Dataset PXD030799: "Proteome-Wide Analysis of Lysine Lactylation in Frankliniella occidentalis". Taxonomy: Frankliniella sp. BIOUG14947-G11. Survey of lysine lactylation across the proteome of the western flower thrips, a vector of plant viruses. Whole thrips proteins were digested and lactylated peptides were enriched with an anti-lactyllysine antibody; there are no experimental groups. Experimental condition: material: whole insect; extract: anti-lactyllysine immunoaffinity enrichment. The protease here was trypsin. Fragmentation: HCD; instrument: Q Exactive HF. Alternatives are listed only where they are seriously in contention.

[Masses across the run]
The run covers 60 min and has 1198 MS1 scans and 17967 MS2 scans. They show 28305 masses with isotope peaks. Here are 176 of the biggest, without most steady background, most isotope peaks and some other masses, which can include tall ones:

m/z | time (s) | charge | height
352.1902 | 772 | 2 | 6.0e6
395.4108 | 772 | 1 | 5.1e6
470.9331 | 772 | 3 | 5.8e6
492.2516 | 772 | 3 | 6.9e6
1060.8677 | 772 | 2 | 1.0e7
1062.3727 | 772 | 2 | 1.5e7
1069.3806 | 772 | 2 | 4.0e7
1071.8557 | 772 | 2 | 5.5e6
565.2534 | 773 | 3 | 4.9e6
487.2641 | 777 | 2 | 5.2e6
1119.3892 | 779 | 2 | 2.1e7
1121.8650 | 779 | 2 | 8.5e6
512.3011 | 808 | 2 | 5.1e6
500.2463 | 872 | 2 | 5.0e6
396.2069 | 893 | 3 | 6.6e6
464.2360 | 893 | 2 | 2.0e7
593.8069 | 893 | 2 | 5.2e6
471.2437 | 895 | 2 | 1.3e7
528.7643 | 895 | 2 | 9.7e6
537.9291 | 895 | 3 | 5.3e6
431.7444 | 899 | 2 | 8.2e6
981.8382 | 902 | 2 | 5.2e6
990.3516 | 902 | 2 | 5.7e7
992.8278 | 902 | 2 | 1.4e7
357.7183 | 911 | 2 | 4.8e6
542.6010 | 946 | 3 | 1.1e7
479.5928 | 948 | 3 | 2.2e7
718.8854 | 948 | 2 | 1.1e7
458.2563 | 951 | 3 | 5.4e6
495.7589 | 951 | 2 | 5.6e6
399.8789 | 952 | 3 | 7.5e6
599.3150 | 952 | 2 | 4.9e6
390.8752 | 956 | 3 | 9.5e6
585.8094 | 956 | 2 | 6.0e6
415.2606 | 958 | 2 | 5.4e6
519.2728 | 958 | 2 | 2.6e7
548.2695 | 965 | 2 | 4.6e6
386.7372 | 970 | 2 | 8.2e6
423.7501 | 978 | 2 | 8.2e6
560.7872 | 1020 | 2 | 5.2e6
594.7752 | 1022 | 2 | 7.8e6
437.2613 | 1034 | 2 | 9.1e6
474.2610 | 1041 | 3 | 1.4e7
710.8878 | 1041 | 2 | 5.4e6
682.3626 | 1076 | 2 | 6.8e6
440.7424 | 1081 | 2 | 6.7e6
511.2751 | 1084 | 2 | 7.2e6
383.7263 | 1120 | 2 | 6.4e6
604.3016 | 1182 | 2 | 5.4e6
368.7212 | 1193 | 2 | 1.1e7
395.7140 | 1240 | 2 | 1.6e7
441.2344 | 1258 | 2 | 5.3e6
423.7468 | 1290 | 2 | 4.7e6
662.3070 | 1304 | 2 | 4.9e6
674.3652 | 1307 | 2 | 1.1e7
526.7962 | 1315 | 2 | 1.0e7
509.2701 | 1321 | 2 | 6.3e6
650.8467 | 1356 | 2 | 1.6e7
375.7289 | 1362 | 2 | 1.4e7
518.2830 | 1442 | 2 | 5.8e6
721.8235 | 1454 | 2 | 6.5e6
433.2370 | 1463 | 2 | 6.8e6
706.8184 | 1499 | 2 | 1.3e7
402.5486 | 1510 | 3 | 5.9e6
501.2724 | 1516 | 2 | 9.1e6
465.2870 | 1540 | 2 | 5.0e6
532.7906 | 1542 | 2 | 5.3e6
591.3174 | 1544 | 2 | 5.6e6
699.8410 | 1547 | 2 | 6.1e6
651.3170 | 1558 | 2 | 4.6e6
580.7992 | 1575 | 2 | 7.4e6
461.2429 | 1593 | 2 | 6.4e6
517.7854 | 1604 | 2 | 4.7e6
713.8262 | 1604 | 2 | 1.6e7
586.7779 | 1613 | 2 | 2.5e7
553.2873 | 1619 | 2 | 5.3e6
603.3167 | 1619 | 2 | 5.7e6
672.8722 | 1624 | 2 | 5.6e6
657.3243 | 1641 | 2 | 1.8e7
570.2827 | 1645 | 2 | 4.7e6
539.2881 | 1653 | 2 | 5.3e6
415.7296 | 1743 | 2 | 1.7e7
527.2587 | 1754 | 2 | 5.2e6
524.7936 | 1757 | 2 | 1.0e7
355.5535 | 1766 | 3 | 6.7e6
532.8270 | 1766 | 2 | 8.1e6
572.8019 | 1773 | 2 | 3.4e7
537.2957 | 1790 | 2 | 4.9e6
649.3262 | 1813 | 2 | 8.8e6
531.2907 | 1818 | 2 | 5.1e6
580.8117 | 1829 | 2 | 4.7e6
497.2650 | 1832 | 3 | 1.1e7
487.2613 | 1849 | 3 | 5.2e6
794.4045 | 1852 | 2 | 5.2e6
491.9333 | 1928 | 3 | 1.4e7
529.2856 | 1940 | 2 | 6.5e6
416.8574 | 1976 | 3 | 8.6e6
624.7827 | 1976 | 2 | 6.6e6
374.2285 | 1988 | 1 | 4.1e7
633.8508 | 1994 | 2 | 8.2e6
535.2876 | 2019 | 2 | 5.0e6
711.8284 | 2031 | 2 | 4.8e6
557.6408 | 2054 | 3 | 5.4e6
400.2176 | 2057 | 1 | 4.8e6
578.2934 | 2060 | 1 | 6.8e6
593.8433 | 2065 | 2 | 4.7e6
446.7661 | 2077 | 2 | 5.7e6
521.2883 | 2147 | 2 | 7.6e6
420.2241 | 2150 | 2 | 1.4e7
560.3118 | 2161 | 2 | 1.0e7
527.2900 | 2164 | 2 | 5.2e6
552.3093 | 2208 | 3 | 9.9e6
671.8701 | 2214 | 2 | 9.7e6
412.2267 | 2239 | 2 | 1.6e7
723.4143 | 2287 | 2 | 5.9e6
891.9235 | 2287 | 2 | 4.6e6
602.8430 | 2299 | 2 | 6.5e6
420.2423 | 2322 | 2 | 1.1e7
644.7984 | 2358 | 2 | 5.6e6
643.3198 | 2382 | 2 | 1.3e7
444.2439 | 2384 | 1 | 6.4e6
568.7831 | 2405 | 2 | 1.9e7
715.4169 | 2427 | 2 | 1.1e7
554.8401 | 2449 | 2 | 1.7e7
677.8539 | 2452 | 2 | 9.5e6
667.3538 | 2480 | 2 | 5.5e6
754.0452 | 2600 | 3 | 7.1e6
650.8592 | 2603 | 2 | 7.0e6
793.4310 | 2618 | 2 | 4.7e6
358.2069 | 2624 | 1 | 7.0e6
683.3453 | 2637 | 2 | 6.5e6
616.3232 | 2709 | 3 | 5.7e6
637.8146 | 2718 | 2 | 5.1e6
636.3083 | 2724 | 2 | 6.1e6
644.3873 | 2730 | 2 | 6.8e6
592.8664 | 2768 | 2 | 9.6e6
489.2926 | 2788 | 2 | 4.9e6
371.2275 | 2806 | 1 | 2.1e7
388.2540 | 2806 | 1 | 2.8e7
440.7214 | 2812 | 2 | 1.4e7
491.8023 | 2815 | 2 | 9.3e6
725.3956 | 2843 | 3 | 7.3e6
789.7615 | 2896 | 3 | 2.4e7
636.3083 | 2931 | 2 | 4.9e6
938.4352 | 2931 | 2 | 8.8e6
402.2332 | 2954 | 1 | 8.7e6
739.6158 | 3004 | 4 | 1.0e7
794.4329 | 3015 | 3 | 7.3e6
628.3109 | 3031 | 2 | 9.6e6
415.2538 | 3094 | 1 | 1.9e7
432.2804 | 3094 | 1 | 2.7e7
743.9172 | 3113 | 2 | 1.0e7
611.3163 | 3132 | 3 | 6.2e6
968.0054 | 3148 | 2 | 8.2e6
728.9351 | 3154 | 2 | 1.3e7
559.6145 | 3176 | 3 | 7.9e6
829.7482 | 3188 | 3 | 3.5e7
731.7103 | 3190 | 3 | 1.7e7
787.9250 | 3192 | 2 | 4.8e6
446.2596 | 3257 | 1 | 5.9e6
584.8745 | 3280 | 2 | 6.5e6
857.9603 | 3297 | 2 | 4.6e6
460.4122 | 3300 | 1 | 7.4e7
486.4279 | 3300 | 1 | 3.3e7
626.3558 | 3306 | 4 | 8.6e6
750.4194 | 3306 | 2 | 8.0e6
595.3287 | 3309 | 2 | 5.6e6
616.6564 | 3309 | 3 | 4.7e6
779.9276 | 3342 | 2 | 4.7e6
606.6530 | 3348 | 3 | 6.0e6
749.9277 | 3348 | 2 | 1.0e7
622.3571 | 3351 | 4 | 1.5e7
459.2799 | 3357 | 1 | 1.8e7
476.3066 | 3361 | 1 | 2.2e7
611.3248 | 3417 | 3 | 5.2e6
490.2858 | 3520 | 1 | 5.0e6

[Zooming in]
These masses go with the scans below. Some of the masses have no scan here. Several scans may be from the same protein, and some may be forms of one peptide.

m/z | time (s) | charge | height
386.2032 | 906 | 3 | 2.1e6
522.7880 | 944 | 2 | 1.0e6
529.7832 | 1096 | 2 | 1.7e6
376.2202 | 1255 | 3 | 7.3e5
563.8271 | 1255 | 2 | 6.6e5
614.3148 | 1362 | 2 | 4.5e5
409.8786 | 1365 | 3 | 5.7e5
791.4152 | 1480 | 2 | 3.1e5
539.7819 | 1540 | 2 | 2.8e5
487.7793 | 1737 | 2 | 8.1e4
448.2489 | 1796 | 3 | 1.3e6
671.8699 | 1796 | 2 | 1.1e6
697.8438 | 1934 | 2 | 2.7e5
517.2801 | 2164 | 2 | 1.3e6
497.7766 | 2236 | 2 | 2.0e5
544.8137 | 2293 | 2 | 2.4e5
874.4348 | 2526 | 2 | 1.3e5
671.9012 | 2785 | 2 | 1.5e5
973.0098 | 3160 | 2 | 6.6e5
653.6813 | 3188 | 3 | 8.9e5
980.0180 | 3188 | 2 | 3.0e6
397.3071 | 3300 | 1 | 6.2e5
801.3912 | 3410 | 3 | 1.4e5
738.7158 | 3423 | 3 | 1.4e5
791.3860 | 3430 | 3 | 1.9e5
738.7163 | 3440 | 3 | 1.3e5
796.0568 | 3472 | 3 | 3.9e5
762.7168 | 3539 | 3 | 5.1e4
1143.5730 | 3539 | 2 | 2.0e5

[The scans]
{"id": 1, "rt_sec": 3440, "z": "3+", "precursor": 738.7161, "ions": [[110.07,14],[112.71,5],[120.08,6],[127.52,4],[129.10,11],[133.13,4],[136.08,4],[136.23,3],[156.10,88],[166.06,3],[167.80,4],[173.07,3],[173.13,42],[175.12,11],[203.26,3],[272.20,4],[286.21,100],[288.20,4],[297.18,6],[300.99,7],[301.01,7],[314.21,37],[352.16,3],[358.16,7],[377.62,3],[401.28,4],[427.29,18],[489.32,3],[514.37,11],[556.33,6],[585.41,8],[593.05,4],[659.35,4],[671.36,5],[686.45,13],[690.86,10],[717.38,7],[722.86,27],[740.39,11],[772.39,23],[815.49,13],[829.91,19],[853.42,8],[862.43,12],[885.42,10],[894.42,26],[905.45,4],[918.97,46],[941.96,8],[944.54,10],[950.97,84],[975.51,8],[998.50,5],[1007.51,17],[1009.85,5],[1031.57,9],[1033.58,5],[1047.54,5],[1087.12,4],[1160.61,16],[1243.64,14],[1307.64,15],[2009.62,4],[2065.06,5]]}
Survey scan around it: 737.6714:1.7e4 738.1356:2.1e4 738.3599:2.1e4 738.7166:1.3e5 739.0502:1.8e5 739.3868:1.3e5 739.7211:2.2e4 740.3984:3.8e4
Interpreted peaks: 286.21 a2; 950.97 y16++; 918.97 y16-CH4SO++; 173.13 a1; 314.21 b2; 722.86 y12++; 894.42 y15++; 772.39 y13++; 829.91 y14++; 427.29 b3; 1007.51 y17++; 1160.61 y10; 1307.64 y11; 110.07 imm(H); 686.45 y6; 815.49 y7; 862.43 y15-CH4SO++; 514.37 y4; 175.12 y1; 740.39 y13-CH4SO++; 690.86 y12-CH4SO++; 944.54 y8; 885.42 y15-H2O++; 1031.57 y9; 585.41 y5; 941.96 y16-H2O++; 975.51 y17-CH4SO++; 717.38 p-CH4SO+++; 358.16 internal LED; 297.18 b2-NH3; 556.33 b4; 671.36 b5; 998.50 y17-H2O++; 401.28 y3; 288.20 y2; 352.16 internal DVH
Peptide: K[Lactyl]LLEDVHM[Oxidation]ESEETALLLR
Conf.: 0.90
Next best: none
From: Paramyosin (LOC113214604, A0A9C6XB10, Frankliniella occidentalis)

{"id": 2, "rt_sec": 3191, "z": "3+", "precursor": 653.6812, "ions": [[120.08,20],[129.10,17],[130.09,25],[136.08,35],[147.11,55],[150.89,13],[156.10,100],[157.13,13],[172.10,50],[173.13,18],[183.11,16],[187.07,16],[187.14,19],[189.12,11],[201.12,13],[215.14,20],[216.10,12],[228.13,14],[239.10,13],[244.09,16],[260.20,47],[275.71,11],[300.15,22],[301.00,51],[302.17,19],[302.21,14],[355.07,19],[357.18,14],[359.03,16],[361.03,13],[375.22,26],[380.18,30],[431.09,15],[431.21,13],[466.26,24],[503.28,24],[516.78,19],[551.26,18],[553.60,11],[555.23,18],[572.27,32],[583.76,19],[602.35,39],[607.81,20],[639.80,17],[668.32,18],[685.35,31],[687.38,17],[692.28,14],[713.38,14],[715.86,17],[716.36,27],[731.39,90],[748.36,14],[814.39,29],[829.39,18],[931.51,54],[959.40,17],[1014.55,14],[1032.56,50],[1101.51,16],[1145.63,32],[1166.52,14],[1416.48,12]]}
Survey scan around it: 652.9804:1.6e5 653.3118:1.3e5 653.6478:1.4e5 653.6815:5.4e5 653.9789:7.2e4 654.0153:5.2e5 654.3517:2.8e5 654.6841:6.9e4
Interpreted peaks: 731.39 y6; 147.11 y1; 931.51 y7; 1032.56 y8; 260.20 y2; 602.35 y5; 1145.63 y9; 572.27 b5; 685.35 b6; 814.39 b7; 375.22 y3; 130.09 y1-NH3; 503.28 y4; 466.26 y7++; 215.14 internal LT; 187.14 internal LT-CO; 302.17 internal TK[Lactyl]; 516.78 y8++; 668.32 b6-NH3; 555.23 b5-NH3; 173.13 a2; 129.10 y1-H2O; 183.11 b2-H2O; 244.09 internal EN; 357.18 internal ENI; 1014.55 y8-H2O; 713.38 y6-H2O; 228.13 internal NI; 201.12 b2; 431.21 internal TK[Lactyl]E; 216.10 internal SQ
Peptide: LSQENIELTK[Lactyl]EVQDLK
Conf.: 0.90
Next best: none
From: Paramyosin (LOC113214604, A0A9C6XB10, Frankliniella occidentalis)

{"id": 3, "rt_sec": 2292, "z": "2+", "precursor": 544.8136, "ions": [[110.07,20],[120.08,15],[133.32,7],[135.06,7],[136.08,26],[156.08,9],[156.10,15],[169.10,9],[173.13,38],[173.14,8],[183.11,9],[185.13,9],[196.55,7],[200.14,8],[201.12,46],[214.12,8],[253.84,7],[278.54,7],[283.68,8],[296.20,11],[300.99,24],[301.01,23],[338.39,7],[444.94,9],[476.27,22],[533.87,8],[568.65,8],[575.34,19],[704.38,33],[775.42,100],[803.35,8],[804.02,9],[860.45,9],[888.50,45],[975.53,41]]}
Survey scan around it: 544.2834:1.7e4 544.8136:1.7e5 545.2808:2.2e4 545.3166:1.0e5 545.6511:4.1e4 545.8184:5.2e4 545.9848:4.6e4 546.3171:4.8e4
Interpreted peaks: 775.42 y6; 201.12 b2; 888.50 y7; 975.53 y8; 173.13 a2; 704.38 y5; 476.27 y3; 575.34 y4; 296.20 b3-H2O; 185.13 internal IA; 183.11 b2-H2O
Peptide: LSIAEVKEK[Lactyl]
Conf.: 0.50
Next best: LSIAEVK[Lactyl]EK, probability 0.40
Too few site-determining ions to place the modification firmly.
From: Glucose-6-phosphate 1-dehydrogenase (LOC113201756, A0A6J1RR48, Frankliniella occidentalis)

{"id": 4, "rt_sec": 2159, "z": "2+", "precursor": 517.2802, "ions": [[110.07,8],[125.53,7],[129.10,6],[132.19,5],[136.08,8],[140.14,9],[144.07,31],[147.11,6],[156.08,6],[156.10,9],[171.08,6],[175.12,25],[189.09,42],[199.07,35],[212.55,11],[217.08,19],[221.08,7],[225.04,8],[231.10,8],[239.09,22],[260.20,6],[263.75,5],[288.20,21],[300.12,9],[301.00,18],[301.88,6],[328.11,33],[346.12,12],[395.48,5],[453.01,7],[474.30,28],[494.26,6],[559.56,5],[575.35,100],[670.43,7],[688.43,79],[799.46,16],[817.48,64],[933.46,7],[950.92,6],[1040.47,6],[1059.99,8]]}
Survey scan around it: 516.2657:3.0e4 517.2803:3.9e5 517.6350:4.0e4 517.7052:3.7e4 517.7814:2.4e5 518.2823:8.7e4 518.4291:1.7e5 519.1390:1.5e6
Interpreted peaks: 575.35 y4; 688.43 y5; 817.48 y6; 189.09 a2; 199.07 b2-H2O; 328.11 b3-H2O; 474.30 y3; 175.12 y1; 288.20 y2; 217.08 b2; 799.46 y6-H2O; 346.12 b3; 231.10 internal TE; 670.43 y5-H2O
Peptide: DTELTK[Carboxymethyl]LR
Conf.: 0.75
Next best: none
From: Paramyosin (LOC113214604, A0A9C6XB10, Frankliniella occidentalis), if the peptide is right

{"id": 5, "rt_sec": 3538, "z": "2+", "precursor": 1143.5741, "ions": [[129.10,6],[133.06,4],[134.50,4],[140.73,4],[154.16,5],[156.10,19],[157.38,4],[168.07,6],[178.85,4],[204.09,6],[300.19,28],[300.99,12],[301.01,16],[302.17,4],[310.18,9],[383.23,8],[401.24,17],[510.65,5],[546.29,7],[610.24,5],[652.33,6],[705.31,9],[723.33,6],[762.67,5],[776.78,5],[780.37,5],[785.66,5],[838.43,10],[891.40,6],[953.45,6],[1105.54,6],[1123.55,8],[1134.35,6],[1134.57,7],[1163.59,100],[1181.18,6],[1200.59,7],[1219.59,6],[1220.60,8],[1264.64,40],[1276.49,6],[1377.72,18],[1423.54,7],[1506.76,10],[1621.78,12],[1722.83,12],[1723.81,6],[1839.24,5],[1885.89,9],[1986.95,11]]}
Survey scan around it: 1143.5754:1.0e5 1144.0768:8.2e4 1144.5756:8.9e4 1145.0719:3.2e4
Interpreted peaks: 1163.59 y10; 1264.64 y11; 300.19 b2; 1377.72 y12; 401.24 b3; 1621.78 y14; 1722.83 y15; 1986.95 y17; 1506.76 y13; 838.43 y7; 310.18 y2; 1885.89 y16; 1220.60 b10; 383.23 b3-H2O; 1123.55 b9; 546.29 b4-H2O; 1134.57 p-H2O++; 891.40 b7-H2O; 129.10 y1-H2O; 953.45 y8; 1105.54 b9-H2O; 652.33 y5; 780.37 b6; 302.17 internal K[Lactyl]T
Peptide: VK[Lactyl]TYTDELTPIDSVNEVYK
Conf.: 0.90
Next best: none
From: NADH dehydrogenase [ubiquinone] iron-sulfur protein 3, mitochondrial (LOC113208611, A0A6J1SL36, Frankliniella occidentalis)

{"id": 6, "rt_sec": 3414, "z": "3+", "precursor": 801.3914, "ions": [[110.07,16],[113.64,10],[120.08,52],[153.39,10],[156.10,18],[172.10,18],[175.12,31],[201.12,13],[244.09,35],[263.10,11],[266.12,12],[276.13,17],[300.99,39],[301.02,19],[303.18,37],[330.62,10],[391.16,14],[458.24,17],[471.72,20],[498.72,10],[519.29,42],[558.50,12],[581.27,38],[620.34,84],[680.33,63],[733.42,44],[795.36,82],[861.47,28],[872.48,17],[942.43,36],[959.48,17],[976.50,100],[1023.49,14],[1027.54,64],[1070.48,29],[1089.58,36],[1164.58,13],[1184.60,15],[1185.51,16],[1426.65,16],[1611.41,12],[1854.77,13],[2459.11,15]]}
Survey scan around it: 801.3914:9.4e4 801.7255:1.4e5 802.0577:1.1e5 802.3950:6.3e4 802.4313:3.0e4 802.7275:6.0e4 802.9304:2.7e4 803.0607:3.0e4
Interpreted peaks: 795.36 b7; 680.33 b6; 120.08 imm(F); 581.27 b5; 303.18 y2; 942.43 b8; 175.12 y1; 1070.48 b9; 471.72 b8++; 1426.65 b12; 1185.51 b10; 110.07 imm(H); 391.16 internal DFQ; 266.12 b2
Peptide: HQESVVDFQDQIDQ[Deamidated]LTK[hydroxyisobutyryl]QR at M+1
Conf.: 0.55
Next best: HQESVVDFQDQ[Deamidated]IDQLTK[hydroxyisobutyryl]QR at M+1, probability 0.25; HQESVVDFQDQIDQLTK[hydroxyisobutyryl]QR at M+2, probability 0.05
The extra dalton could be deamidation or an isotope peak.
From: Paramyosin (LOC113214604, A0A9C6XB10, Frankliniella occidentalis)

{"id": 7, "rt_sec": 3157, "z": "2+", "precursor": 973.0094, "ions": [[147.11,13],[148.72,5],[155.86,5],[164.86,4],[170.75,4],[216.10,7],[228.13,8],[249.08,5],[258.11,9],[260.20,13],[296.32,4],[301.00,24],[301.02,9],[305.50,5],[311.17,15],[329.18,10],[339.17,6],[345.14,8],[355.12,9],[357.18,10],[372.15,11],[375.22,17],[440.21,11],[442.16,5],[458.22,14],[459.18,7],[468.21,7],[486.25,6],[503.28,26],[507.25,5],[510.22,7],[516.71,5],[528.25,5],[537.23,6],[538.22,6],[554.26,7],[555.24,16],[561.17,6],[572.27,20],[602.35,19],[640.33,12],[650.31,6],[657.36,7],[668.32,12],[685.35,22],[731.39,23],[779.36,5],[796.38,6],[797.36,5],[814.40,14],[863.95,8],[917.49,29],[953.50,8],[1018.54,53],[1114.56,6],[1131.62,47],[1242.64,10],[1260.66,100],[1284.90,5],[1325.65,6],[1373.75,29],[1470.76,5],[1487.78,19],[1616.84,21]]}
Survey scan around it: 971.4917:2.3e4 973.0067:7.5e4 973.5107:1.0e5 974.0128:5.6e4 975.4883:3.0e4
Against scan 2, this peptide measures about 14.02 Da lighter. Recurring here: scan 2's b6, b7, y1, y2, y3, y4, y5 and y6. Shifted by that mass: scan 2's y7 to 917.49, y8 to 1018.54, y9 to 1131.62.
Interpreted peaks: 1260.66 y10; 1018.54 y8; 1131.62 y9; 917.49 y7; 1373.75 y11; 503.28 y4; 731.39 y6; 685.35 b6; 1616.84 y13; 572.27 b5; 1487.78 y12; 602.35 y5; 375.22 y3; 555.24 b5-NH3; 311.17 b3-H2O; 458.22 b4; 814.40 b7; 147.11 y1; 260.20 y2; 668.32 b6-NH3; 372.15 internal QEN; 440.21 b4-H2O; 357.18 internal ENI; 329.18 b3; 258.11 internal QE; 863.95 y14-H2O++; 345.14 internal SQE; 228.13 internal NI; 657.36 a6; 554.26 b5-H2O; 216.10 internal SQ; 459.18 internal SQEN; 339.17 internal ENI-H2O; 486.25 y4-NH3; 1325.65 b11-H2O; 796.38 b7-H2O; 797.36 b7-NH3; 1470.76 y12-NH3
Peptide: LSQENIELTK[Carboxymethyl]EVQDLK
Conf.: 0.75
Next best: none
From: Paramyosin (LOC113214604, A0A9C6XB10, Frankliniella occidentalis), if the peptide is right

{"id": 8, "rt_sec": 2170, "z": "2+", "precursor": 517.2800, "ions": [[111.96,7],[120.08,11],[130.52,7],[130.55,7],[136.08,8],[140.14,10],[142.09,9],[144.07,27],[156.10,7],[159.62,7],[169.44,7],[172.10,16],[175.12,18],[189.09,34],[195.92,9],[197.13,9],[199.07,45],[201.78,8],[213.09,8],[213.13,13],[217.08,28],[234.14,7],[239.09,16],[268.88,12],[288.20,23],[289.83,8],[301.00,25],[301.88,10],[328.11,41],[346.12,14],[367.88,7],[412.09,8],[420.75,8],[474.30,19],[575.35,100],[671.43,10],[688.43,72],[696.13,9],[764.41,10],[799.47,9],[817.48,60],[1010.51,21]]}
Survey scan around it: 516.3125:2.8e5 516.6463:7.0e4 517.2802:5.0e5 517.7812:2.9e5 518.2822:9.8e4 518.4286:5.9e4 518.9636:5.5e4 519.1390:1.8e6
Interpreted peaks: 575.35 y4; 688.43 y5; 817.48 y6; 199.07 b2-H2O; 328.11 b3-H2O; 189.09 a2; 217.08 b2; 288.20 y2; 474.30 y3; 175.12 y1; 346.12 b3; 799.47 y6-H2O
Peptide: DTELTK[Carboxymethyl]LR
Conf.: 0.75
Next best: none
From: Paramyosin (LOC113214604, A0A9C6XB10, Frankliniella occidentalis), if the peptide is right

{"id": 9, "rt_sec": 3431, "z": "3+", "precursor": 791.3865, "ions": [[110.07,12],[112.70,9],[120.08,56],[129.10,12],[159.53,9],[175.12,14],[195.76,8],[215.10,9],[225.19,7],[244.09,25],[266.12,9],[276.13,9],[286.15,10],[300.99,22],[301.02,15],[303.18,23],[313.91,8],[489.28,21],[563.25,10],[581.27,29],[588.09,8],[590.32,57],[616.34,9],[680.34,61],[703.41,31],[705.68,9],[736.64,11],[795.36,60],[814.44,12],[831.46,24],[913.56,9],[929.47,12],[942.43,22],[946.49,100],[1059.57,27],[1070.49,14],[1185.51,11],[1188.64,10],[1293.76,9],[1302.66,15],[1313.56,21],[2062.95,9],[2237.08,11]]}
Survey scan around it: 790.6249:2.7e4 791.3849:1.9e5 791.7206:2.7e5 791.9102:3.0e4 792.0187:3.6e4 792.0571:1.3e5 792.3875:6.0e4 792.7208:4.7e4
Interpreted peaks: 946.49 y7; 680.34 b6; 795.36 b7; 590.32 y4; 120.08 imm(F); 703.41 y5; 581.27 b5; 1059.57 y8; 244.09 internal QD; 831.46 y6; 303.18 y2; 942.43 b8; 489.28 y3; 1313.56 b11; 1302.66 y10; 1070.49 b9; 175.12 y1; 110.07 imm(H); 929.47 y7-NH3; 814.44 y6-NH3; 1185.51 b10; 286.15 y2-NH3; 563.25 b5-H2O; 215.10 internal VD; 266.12 b2; 276.13 internal FQ
Peptide: HQESVVDFQDQIDQLTK[Carboxymethyl]QR
Conf.: 0.75
Next best: none
From: Paramyosin (LOC113214604, A0A9C6XB10, Frankliniella occidentalis), if the peptide is right

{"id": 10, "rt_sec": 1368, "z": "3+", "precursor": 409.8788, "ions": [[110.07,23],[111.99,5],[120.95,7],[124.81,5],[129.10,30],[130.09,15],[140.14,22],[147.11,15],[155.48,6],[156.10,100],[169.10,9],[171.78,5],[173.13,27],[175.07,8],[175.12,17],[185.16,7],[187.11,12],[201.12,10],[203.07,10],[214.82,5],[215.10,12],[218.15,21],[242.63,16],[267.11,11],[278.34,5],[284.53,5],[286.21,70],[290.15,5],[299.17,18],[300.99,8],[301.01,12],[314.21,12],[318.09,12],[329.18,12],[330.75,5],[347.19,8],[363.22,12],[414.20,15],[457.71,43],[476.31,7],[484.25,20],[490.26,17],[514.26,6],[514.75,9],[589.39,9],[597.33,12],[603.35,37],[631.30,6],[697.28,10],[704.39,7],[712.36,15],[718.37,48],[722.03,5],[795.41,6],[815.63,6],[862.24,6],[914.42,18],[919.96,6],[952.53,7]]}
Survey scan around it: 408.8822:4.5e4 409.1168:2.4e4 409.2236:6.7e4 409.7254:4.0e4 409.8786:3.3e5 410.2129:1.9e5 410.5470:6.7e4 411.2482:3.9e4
Interpreted peaks: 286.21 a2; 457.71 y8++; 129.10 y1-H2O; 173.13 a1; 110.07 imm(H); 218.15 y2; 484.25 y4; 299.17 y5++; 914.42 y8; 242.63 y4++; 147.11 y1; 414.20 y7++; 712.36 y6; 130.09 y1-NH3; 597.33 y5; 314.21 b2; 329.18 y3-H2O; 318.09 internal SDD; 267.11 internal HE; 203.07 internal SD; 201.12 b3++; 175.07 internal SD-CO; 347.19 y3; 514.26 y9++; 631.30 b5
Peptide: K[Lactyl]LSDDLHEAK
Conf.: 0.90
Next best: none
From: Paramyosin (LOC113214604, A0A9C6XB10, Frankliniella occidentalis)

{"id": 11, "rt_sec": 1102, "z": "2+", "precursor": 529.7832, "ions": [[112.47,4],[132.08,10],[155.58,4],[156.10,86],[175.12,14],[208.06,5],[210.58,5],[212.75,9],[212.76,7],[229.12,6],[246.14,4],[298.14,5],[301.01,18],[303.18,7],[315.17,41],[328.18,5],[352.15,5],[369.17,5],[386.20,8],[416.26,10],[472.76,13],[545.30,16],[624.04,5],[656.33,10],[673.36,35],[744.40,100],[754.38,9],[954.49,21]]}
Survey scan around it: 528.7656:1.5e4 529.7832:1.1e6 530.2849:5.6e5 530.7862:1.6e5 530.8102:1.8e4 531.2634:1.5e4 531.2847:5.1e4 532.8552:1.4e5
Interpreted peaks: 744.40 y6; 315.17 b2; 673.36 y5; 545.30 y4; 175.12 y1; 472.76 y7++; 416.26 y3; 656.33 y5-NH3; 386.20 b3; 303.18 y2; 369.17 b3-NH3; 298.14 b2-NH3; 328.18 y5-H2O++
Peptide: NK[Lactyl]AQELQR
Conf.: 0.90
Next best: none
From: Paramyosin (LOC113214604, A0A9C6XB10, Frankliniella occidentalis)

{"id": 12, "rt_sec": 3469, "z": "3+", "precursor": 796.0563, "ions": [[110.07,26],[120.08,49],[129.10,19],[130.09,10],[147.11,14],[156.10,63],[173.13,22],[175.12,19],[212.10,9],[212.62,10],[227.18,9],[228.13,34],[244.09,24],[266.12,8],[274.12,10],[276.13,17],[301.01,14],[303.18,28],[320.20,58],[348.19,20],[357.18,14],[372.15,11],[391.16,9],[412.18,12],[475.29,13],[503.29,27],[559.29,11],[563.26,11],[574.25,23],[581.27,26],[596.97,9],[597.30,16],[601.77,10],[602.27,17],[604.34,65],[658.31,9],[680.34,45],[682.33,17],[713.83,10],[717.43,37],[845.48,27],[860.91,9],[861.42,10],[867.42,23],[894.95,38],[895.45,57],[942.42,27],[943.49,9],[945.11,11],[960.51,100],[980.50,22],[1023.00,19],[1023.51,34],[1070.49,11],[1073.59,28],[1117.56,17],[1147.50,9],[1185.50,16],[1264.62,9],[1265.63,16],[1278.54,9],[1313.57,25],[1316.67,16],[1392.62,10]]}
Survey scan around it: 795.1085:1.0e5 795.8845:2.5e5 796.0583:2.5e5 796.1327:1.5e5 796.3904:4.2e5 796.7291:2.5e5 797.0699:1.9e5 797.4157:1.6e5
Interpreted peaks: 960.51 y7; 604.34 y4; 895.45 y14-NH3++ 13C; 120.08 imm(F); 680.34 b6; 894.95 y14-NH3++; 717.43 y5; 303.18 y2; 1073.59 y8; 942.42 b8; 845.48 y6; 503.29 y3; 581.27 b5; 110.07 imm(H); 1313.57 b11; 244.09 internal QD; 175.12 y1; 276.13 internal FQ; 1316.67 y10; 357.18 internal DQI; 563.26 b5-H2O; 372.15 internal QDQ; 1070.49 b9; 713.83 b12++; 391.16 internal DFQ; 943.49 y7-NH3; 266.12 b2
Peptide: HQESVVDFQDQIDQLTK[Lactyl]QR
Conf.: 0.90
Next best: none
From: Paramyosin (LOC113214604, A0A9C6XB10, Frankliniella occidentalis)

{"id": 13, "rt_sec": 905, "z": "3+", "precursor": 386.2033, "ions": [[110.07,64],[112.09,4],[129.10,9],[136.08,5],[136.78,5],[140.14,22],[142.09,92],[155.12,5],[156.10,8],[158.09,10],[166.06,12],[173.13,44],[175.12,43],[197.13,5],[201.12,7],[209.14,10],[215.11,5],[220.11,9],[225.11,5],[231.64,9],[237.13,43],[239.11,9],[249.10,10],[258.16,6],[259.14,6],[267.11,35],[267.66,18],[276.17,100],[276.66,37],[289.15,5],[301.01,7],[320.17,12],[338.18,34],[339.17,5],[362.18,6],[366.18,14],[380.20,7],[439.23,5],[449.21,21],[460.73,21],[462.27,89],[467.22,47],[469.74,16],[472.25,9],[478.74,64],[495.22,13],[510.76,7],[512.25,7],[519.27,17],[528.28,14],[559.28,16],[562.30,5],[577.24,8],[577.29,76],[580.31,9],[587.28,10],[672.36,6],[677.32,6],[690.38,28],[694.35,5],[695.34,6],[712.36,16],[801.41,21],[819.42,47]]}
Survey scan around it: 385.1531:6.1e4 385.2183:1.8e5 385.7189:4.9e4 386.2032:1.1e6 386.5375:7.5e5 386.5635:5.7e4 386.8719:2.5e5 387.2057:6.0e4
Interpreted peaks: 276.17 y2; 462.27 y3; 577.29 y4; 478.74 y7++; 110.07 imm(H); 819.42 y6; 467.22 b4; 173.13 a2; 237.13 internal VH; 175.12 y1; 267.11 internal HE; 338.18 b3; 690.38 y5; 449.21 b4-H2O; 801.41 y6-H2O; 519.27 y8-H2O++; 559.28 y4-H2O; 469.74 y7-H2O++; 528.28 y8++; 366.18 internal VHE; 495.22 internal HELD; 320.17 b3-H2O; 158.09 y1-NH3; 209.14 internal VH-CO; 249.10 internal HE-H2O; 580.31 b5; 239.11 internal HE-CO; 231.64 y3++; 201.12 b2; 380.20 p-H2O+++; 672.36 y5-H2O; 695.34 b6; 258.16 y2-H2O; 259.14 y2-NH3; 677.32 b6-H2O; 562.30 b5-H2O; 289.15 y4++; 339.17 b6-H2O++; 225.11 b4-H2O++; 439.23 a4; 112.09 imm(R-NH3)
Peptide: TVHELDK[Carboxymethyl]TR
Conf.: 0.75
Next best: none
From: Paramyosin (LOC113214604, A0A9C6XB10, Frankliniella occidentalis), if the peptide is right

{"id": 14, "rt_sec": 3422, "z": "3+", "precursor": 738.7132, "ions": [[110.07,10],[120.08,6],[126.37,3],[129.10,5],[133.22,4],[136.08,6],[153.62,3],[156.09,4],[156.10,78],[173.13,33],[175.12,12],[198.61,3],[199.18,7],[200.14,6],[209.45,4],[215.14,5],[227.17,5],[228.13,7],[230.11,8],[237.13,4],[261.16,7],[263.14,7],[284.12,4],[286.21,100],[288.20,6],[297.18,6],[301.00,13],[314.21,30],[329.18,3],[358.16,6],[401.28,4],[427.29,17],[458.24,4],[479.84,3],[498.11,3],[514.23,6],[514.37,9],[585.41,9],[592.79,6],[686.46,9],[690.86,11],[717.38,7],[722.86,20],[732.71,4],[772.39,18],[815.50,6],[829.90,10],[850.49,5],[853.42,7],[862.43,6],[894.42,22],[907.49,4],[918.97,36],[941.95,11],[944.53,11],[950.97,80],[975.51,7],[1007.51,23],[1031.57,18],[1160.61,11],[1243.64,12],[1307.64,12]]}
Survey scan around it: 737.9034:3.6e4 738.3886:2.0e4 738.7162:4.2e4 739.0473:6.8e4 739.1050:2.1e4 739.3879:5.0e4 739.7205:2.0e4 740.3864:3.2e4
The same precursor as scan 1 and at about the same time. Recurring here: that scan's y10, y11, y12++, y13++, y14++, y15++, y16++ and y17++.
Interpreted peaks: 286.21 a2; 950.97 y16++; 918.97 y16-CH4SO++; 173.13 a1; 314.21 b2; 1007.51 y17++; 894.42 y15++; 722.86 y12++; 772.39 y13++; 1031.57 y9; 427.29 b3; 175.12 y1; 1307.64 y11; 1243.64 y11-CH4SO; 944.53 y8; 941.95 y16-H2O++; 690.86 y12-CH4SO++; 1160.61 y10; 110.07 imm(H); 829.90 y14++; 686.46 y6; 585.41 y5; 514.37 y4; 199.18 internal LL-CO; 717.38 p-CH4SO+++; 975.51 y17-CH4SO++; 358.16 internal LED; 815.50 y7; 297.18 b2-NH3; 862.43 y15-CH4SO++; 288.20 y2; 227.17 internal LL; 907.49 b7; 237.13 internal VH; 732.71 p-H2O+++; 401.28 y3
Peptide: K[Lactyl]LLEDVHM[Oxidation]ESEETALLLR
Conf.: 0.90
Next best: none
From: Paramyosin (LOC113214604, A0A9C6XB10, Frankliniella occidentalis)

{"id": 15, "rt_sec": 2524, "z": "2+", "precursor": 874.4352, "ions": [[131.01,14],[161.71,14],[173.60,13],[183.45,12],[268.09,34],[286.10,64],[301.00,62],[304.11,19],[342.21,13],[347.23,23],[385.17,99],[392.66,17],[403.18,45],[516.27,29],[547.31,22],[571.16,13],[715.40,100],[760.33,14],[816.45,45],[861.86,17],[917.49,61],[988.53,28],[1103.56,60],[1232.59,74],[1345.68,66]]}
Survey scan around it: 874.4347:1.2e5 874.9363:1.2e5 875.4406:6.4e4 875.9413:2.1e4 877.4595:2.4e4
Interpreted peaks: 715.40 y6; 385.17 b4-H2O; 1232.59 y11; 1345.68 y12; 286.10 b3-H2O; 917.49 y8; 1103.56 y10; 816.45 y7; 403.18 b4; 516.27 b5; 988.53 y9; 347.23 y2; 547.31 y4; 304.11 b3; 760.33 b7
Peptide: DTSVIEDATTPAAEK[Lactyl]K
Conf.: 0.85
Next best: none
From: NADH dehydrogenase [ubiquinone] iron-sulfur protein 3, mitochondrial (LOC113208611, A0A6J1SL36, Frankliniella occidentalis)

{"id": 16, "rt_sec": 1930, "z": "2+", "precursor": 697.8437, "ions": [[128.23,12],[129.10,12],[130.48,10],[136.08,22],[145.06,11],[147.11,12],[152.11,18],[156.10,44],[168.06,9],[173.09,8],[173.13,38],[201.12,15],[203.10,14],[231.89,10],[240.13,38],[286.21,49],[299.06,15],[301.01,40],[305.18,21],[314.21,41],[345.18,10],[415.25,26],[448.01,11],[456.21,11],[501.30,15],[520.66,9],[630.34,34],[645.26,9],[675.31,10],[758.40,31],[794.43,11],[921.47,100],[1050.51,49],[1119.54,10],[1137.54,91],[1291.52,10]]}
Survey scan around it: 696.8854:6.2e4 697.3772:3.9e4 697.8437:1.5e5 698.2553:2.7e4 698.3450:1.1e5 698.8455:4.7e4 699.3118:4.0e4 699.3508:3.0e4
Interpreted peaks: 921.47 y7; 1137.54 y9; 1050.51 y8; 240.13 b2-H2O; 758.40 y6-CH4SO; 147.11 y1; 129.10 y1-H2O; 456.21 b4-H2O; 345.18 b3; 1119.54 y9-H2O
Peptide: KESEVGEM[Oxidation]K[hydroxyisobutyryl]QK
Conf.: 0.30
Next best: EKSEVGEM[Oxidation]K[hydroxyisobutyryl]QK, probability 0.05
Two adjacent residues could be the other way round.
From: GRIP and coiled-coil domain-containing protein 2 (KUF71_024652, A0AAE1H739, Frankliniella fusca), if the peptide is right

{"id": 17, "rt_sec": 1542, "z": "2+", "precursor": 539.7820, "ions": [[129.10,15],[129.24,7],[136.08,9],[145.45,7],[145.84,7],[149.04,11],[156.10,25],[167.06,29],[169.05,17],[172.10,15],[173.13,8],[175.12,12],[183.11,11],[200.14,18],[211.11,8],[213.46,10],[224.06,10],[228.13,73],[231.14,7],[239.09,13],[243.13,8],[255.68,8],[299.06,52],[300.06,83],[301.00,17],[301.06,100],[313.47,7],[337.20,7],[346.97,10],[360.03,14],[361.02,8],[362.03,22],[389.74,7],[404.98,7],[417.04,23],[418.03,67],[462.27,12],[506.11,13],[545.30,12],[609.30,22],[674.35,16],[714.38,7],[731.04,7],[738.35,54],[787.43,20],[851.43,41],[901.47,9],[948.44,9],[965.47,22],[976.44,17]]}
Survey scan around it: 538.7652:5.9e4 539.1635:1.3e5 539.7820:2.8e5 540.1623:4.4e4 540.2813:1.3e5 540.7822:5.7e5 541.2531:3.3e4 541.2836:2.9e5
Interpreted peaks: 228.13 b2; 738.35 y5; 851.43 y6; 965.47 y7; 609.30 y4; 787.43 y6-CH4SO; 200.14 a2; 674.35 y5-CH4SO; 175.12 y1; 545.30 y4-CH4SO; 462.27 y3; 901.47 y7-CH4SO; 948.44 y7-NH3; 211.11 b2-NH3
Peptide: INIEM[Oxidation]K[Lactyl]SR
Conf.: 0.90
Next best: none
From: Paramyosin (LOC113214604, A0A9C6XB10, Frankliniella occidentalis)

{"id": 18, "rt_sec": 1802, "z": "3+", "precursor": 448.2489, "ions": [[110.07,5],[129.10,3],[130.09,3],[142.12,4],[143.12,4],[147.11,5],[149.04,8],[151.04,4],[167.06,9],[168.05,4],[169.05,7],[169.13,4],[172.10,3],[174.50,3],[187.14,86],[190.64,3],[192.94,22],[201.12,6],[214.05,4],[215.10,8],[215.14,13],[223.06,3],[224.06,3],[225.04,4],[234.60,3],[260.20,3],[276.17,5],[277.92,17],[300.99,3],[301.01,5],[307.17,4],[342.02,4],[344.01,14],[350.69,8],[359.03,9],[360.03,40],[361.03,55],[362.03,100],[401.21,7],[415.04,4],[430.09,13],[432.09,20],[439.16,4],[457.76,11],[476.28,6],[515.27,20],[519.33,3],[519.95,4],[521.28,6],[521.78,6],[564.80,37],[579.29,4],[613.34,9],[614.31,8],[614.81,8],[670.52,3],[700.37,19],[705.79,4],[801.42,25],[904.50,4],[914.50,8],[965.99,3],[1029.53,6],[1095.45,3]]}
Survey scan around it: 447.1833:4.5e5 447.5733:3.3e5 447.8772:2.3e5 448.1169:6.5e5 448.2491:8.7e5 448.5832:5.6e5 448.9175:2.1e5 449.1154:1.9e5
Interpreted peaks: 187.14 a2; 564.80 y9++; 801.42 y6; 515.27 y8++; 700.37 y5; 215.14 b2; 457.76 y7++; 613.34 y4; 350.69 y5++; 914.50 y7; 401.21 y6++; 476.28 y3; 1029.53 y8; 276.17 y2; 110.07 imm(H); 307.17 y4++
Peptide: TIVDITSHK[Lactyl]TR
Conf.: 0.90
Next best: none
From: Paramyosin (LOC113214604, A0A9C6XB10, Frankliniella occidentalis)

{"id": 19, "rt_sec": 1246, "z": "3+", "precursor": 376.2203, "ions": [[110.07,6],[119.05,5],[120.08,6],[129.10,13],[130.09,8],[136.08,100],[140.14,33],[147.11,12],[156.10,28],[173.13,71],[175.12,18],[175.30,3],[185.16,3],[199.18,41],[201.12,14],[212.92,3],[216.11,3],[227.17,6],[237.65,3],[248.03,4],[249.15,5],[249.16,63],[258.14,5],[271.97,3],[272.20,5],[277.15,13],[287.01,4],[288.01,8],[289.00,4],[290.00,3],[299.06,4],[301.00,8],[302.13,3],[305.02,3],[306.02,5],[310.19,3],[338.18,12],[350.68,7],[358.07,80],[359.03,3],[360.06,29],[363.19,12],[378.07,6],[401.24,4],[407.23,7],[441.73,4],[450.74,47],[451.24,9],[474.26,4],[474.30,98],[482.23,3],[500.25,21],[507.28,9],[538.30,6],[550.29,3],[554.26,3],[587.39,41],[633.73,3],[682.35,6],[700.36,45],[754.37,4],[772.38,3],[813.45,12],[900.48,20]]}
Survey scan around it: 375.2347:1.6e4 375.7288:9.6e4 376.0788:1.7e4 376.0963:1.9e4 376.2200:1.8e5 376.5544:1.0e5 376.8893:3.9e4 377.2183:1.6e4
Interpreted peaks: 450.74 y7++; 700.36 y5; 199.18 a2; 500.25 y4; 900.48 y7; 129.10 y1-H2O; 363.19 y3; 147.11 y1; 813.45 y6; 507.28 y8++; 130.09 y1-NH3; 407.23 y6++; 350.68 y5++; 538.30 internal SIK[Lactyl]H; 227.17 b2; 110.07 imm(H); 682.35 y5-H2O; 258.14 y2-H2O; 441.73 y7-H2O++; 401.24 internal SIK[Lactyl]; 482.23 y4-H2O; 554.26 internal K[Lactyl]HSE
Peptide: IISIK[Lactyl]HSEK
Conf.: 0.90
Next best: none
From: Paramyosin (LOC113214604, A0A9C6XB10, Frankliniella occidentalis)

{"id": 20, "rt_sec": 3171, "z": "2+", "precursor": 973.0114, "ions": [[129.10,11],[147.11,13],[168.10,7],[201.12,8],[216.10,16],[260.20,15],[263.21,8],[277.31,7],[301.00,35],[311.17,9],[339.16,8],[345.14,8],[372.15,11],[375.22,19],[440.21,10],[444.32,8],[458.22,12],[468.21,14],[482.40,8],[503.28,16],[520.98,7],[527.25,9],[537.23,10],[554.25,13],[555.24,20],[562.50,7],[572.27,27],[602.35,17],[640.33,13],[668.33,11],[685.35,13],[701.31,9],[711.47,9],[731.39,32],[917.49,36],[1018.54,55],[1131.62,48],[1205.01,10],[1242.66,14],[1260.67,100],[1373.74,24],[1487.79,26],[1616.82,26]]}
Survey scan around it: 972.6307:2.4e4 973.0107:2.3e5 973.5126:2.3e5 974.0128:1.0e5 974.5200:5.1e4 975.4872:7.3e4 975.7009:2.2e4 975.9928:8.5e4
Against scan 2, the neutral mass is about 14.01 Da lighter. Recurring here: that scan's b5, b6, y1, y2, y3, y4, y5 and y6. Moved by the same mass: scan 2's y7 to 917.49, y8 to 1018.54, y9 to 1131.62.
Interpreted peaks: 1260.67 y10; 1018.54 y8; 1131.62 y9; 917.49 y7; 731.39 y6; 572.27 b5; 1616.82 y13; 1487.79 y12; 1373.74 y11; 555.24 b5-NH3; 375.22 y3; 602.35 y5; 216.10 internal SQ; 503.28 y4; 260.20 y2; 1242.66 y10-H2O; 685.35 b6; 554.25 b5-H2O; 147.11 y1; 458.22 b4; 372.15 internal QEN; 668.33 b6-NH3; 129.10 y1-H2O; 440.21 b4-H2O; 311.17 b3-H2O; 201.12 b2; 345.14 internal SQE
Peptide: LSQENIELTK[Carboxymethyl]EVQDLK
Conf.: 0.75
Next best: none
From: Paramyosin (LOC113214604, A0A9C6XB10, Frankliniella occidentalis), if the peptide is right

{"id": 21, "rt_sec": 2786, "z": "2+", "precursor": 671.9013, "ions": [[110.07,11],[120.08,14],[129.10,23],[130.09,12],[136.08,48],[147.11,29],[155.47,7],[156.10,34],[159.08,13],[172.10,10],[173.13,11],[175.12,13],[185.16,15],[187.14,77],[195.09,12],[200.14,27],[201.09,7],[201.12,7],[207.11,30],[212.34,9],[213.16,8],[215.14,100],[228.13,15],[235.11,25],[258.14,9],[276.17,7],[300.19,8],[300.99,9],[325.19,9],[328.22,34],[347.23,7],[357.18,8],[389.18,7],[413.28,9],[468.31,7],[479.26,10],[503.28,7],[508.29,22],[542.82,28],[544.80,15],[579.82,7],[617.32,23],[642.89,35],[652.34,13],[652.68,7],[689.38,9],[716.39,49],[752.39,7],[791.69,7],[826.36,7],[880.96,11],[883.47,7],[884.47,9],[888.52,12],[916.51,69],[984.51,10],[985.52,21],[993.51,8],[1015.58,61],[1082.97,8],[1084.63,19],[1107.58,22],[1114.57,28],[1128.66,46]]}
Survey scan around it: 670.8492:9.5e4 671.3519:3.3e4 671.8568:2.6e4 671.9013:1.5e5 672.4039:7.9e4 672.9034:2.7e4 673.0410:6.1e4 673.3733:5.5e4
Interpreted peaks: 215.14 b2; 187.14 a2; 916.51 y7; 1015.58 y8; 716.39 y6; 1128.66 y9; 328.22 b3; 147.11 y1; 200.14 internal NL-CO; 129.10 y1-H2O; 617.32 y5; 508.29 y8++; 228.13 internal NL; 185.16 internal IV-CO; 130.09 y1-NH3; 258.14 y2-H2O; 413.28 internal IVK[Lactyl]; 357.18 internal NLE; 213.16 internal IV; 300.19 internal VK[Lactyl]; 503.28 y4
Peptide: TLIVK[Lactyl]VNNLEK
Conf.: 0.90
Next best: none
From: Paramyosin (LOC113214604, A0A9C6XB10, Frankliniella occidentalis)

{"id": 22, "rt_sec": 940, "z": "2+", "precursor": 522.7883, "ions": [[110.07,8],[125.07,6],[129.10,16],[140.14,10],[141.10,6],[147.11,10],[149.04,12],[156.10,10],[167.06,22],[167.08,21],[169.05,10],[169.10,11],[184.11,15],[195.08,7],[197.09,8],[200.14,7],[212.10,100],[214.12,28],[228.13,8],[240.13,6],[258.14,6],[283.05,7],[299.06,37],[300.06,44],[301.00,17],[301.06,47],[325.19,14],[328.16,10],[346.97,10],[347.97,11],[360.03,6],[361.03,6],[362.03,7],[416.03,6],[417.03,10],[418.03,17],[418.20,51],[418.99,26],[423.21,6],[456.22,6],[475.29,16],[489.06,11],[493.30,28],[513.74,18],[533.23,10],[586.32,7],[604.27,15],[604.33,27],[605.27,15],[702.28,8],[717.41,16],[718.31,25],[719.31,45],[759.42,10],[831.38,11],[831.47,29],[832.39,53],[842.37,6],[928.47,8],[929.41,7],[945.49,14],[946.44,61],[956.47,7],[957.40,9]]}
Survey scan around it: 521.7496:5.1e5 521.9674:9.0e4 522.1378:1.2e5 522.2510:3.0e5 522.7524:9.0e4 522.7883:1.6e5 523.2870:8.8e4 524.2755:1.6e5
Interpreted peaks: 214.12 b2; 604.33 y4; 129.10 y1-H2O; 475.29 y3; 717.41 y5; 945.49 y7; 147.11 y1; 328.16 b3; 928.47 y7-NH3; 197.09 b2-NH3; 586.32 y4-H2O; 258.14 y2-NH3
Peptide: VNNLEK[Lactyl]QK
Conf.: 0.90
Next best: none
From: Paramyosin (LOC113214604, A0A9C6XB10, Frankliniella occidentalis)

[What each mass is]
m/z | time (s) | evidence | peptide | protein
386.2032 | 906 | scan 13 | TVHELDK[Carboxymethyl]TR (uncertain) | Paramyosin (A0A9C6XB10), if the peptide is right
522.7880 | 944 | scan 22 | VNNLEK[Lactyl]QK | Paramyosin (A0A9C6XB10)
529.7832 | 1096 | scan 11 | NK[Lactyl]AQELQR | Paramyosin (A0A9C6XB10)
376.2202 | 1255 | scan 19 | IISIK[Lactyl]HSEK | Paramyosin (A0A9C6XB10)
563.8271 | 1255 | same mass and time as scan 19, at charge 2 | IISIK[Lactyl]HSEK | Paramyosin (A0A9C6XB10)
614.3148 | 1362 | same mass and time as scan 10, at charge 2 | K[Lactyl]LSDDLHEAK | Paramyosin (A0A9C6XB10)
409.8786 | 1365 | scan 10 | K[Lactyl]LSDDLHEAK | Paramyosin (A0A9C6XB10)
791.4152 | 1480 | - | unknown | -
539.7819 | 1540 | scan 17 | INIEM[Oxidation]K[Lactyl]SR | Paramyosin (A0A9C6XB10)
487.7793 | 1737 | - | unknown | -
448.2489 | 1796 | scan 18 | TIVDITSHK[Lactyl]TR | Paramyosin (A0A9C6XB10)
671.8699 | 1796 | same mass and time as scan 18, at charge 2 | TIVDITSHK[Lactyl]TR | Paramyosin (A0A9C6XB10)
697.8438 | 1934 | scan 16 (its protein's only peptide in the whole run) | KESEVGEM[Oxidation]K[hydroxyisobutyryl]QK (only a guess) | GRIP and coiled-coil domain-containing protein 2 (A0AAE1H739), if the peptide is right (rests on one peptide)
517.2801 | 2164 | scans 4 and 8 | DTELTK[Carboxymethyl]LR (uncertain) | Paramyosin (A0A9C6XB10), if the peptide is right
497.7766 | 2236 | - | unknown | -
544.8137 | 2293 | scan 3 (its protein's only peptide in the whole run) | LSIAEVKEK[Lactyl] (site uncertain) | Glucose-6-phosphate 1-dehydrogenase (A0A6J1RR48) (rests on one peptide)
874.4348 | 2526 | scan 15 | DTSVIEDATTPAAEK[Lactyl]K | NADH dehydrogenase [ubiquinone] iron-sulfur protein 3, mitochondrial (A0A6J1SL36)
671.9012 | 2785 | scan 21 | TLIVK[Lactyl]VNNLEK | Paramyosin (A0A9C6XB10)
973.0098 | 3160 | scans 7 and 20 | LSQENIELTK[Carboxymethyl]EVQDLK (uncertain) | Paramyosin (A0A9C6XB10), if the peptide is right
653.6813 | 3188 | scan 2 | LSQENIELTK[Lactyl]EVQDLK | Paramyosin (A0A9C6XB10)
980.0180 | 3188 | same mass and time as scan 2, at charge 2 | LSQENIELTK[Lactyl]EVQDLK | Paramyosin (A0A9C6XB10)
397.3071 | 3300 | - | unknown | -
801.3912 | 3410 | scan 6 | HQESVVDFQDQIDQ[Deamidated]LTK[hydroxyisobutyryl]QR at M+1 (uncertain) | Paramyosin (A0A9C6XB10)
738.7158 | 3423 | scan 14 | K[Lactyl]LLEDVHM[Oxidation]ESEETALLLR | Paramyosin (A0A9C6XB10)
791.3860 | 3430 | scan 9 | HQESVVDFQDQIDQLTK[Carboxymethyl]QR (uncertain) | Paramyosin (A0A9C6XB10), if the peptide is right
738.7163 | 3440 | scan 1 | K[Lactyl]LLEDVHM[Oxidation]ESEETALLLR | Paramyosin (A0A9C6XB10)
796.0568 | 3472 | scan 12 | HQESVVDFQDQIDQLTK[Lactyl]QR | Paramyosin (A0A9C6XB10)
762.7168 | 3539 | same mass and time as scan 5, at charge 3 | VK[Lactyl]TYTDELTPIDSVNEVYK | NADH dehydrogenase [ubiquinone] iron-sulfur protein 3, mitochondrial (A0A6J1SL36)
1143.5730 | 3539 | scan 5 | VK[Lactyl]TYTDELTPIDSVNEVYK | NADH dehydrogenase [ubiquinone] iron-sulfur protein 3, mitochondrial (A0A6J1SL36)

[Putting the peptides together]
- Scans 1, 2, 6, 10, 11, 12, 14, 17, 18, 19, 21 and 22: 10 peptides of Paramyosin (LOC113214604, A0A9C6XB10, Frankliniella occidentalis). These scans cover residues 73-90, 93-111, 140-148, 166-192, 303-315, 349-356, 373-380 and 401-410 of its 484 residues. Scans 4, 7, 8, 9, 13 and 20 may belong here too.
- Scans 5 and 15: 2 peptides of NADH dehydrogenase [ubiquinone] iron-sulfur protein 3, mitochondrial (LOC113208611, A0A6J1SL36, Frankliniella occidentalis). These scans cover residues 148-166 and 252-267 of its 267 residues.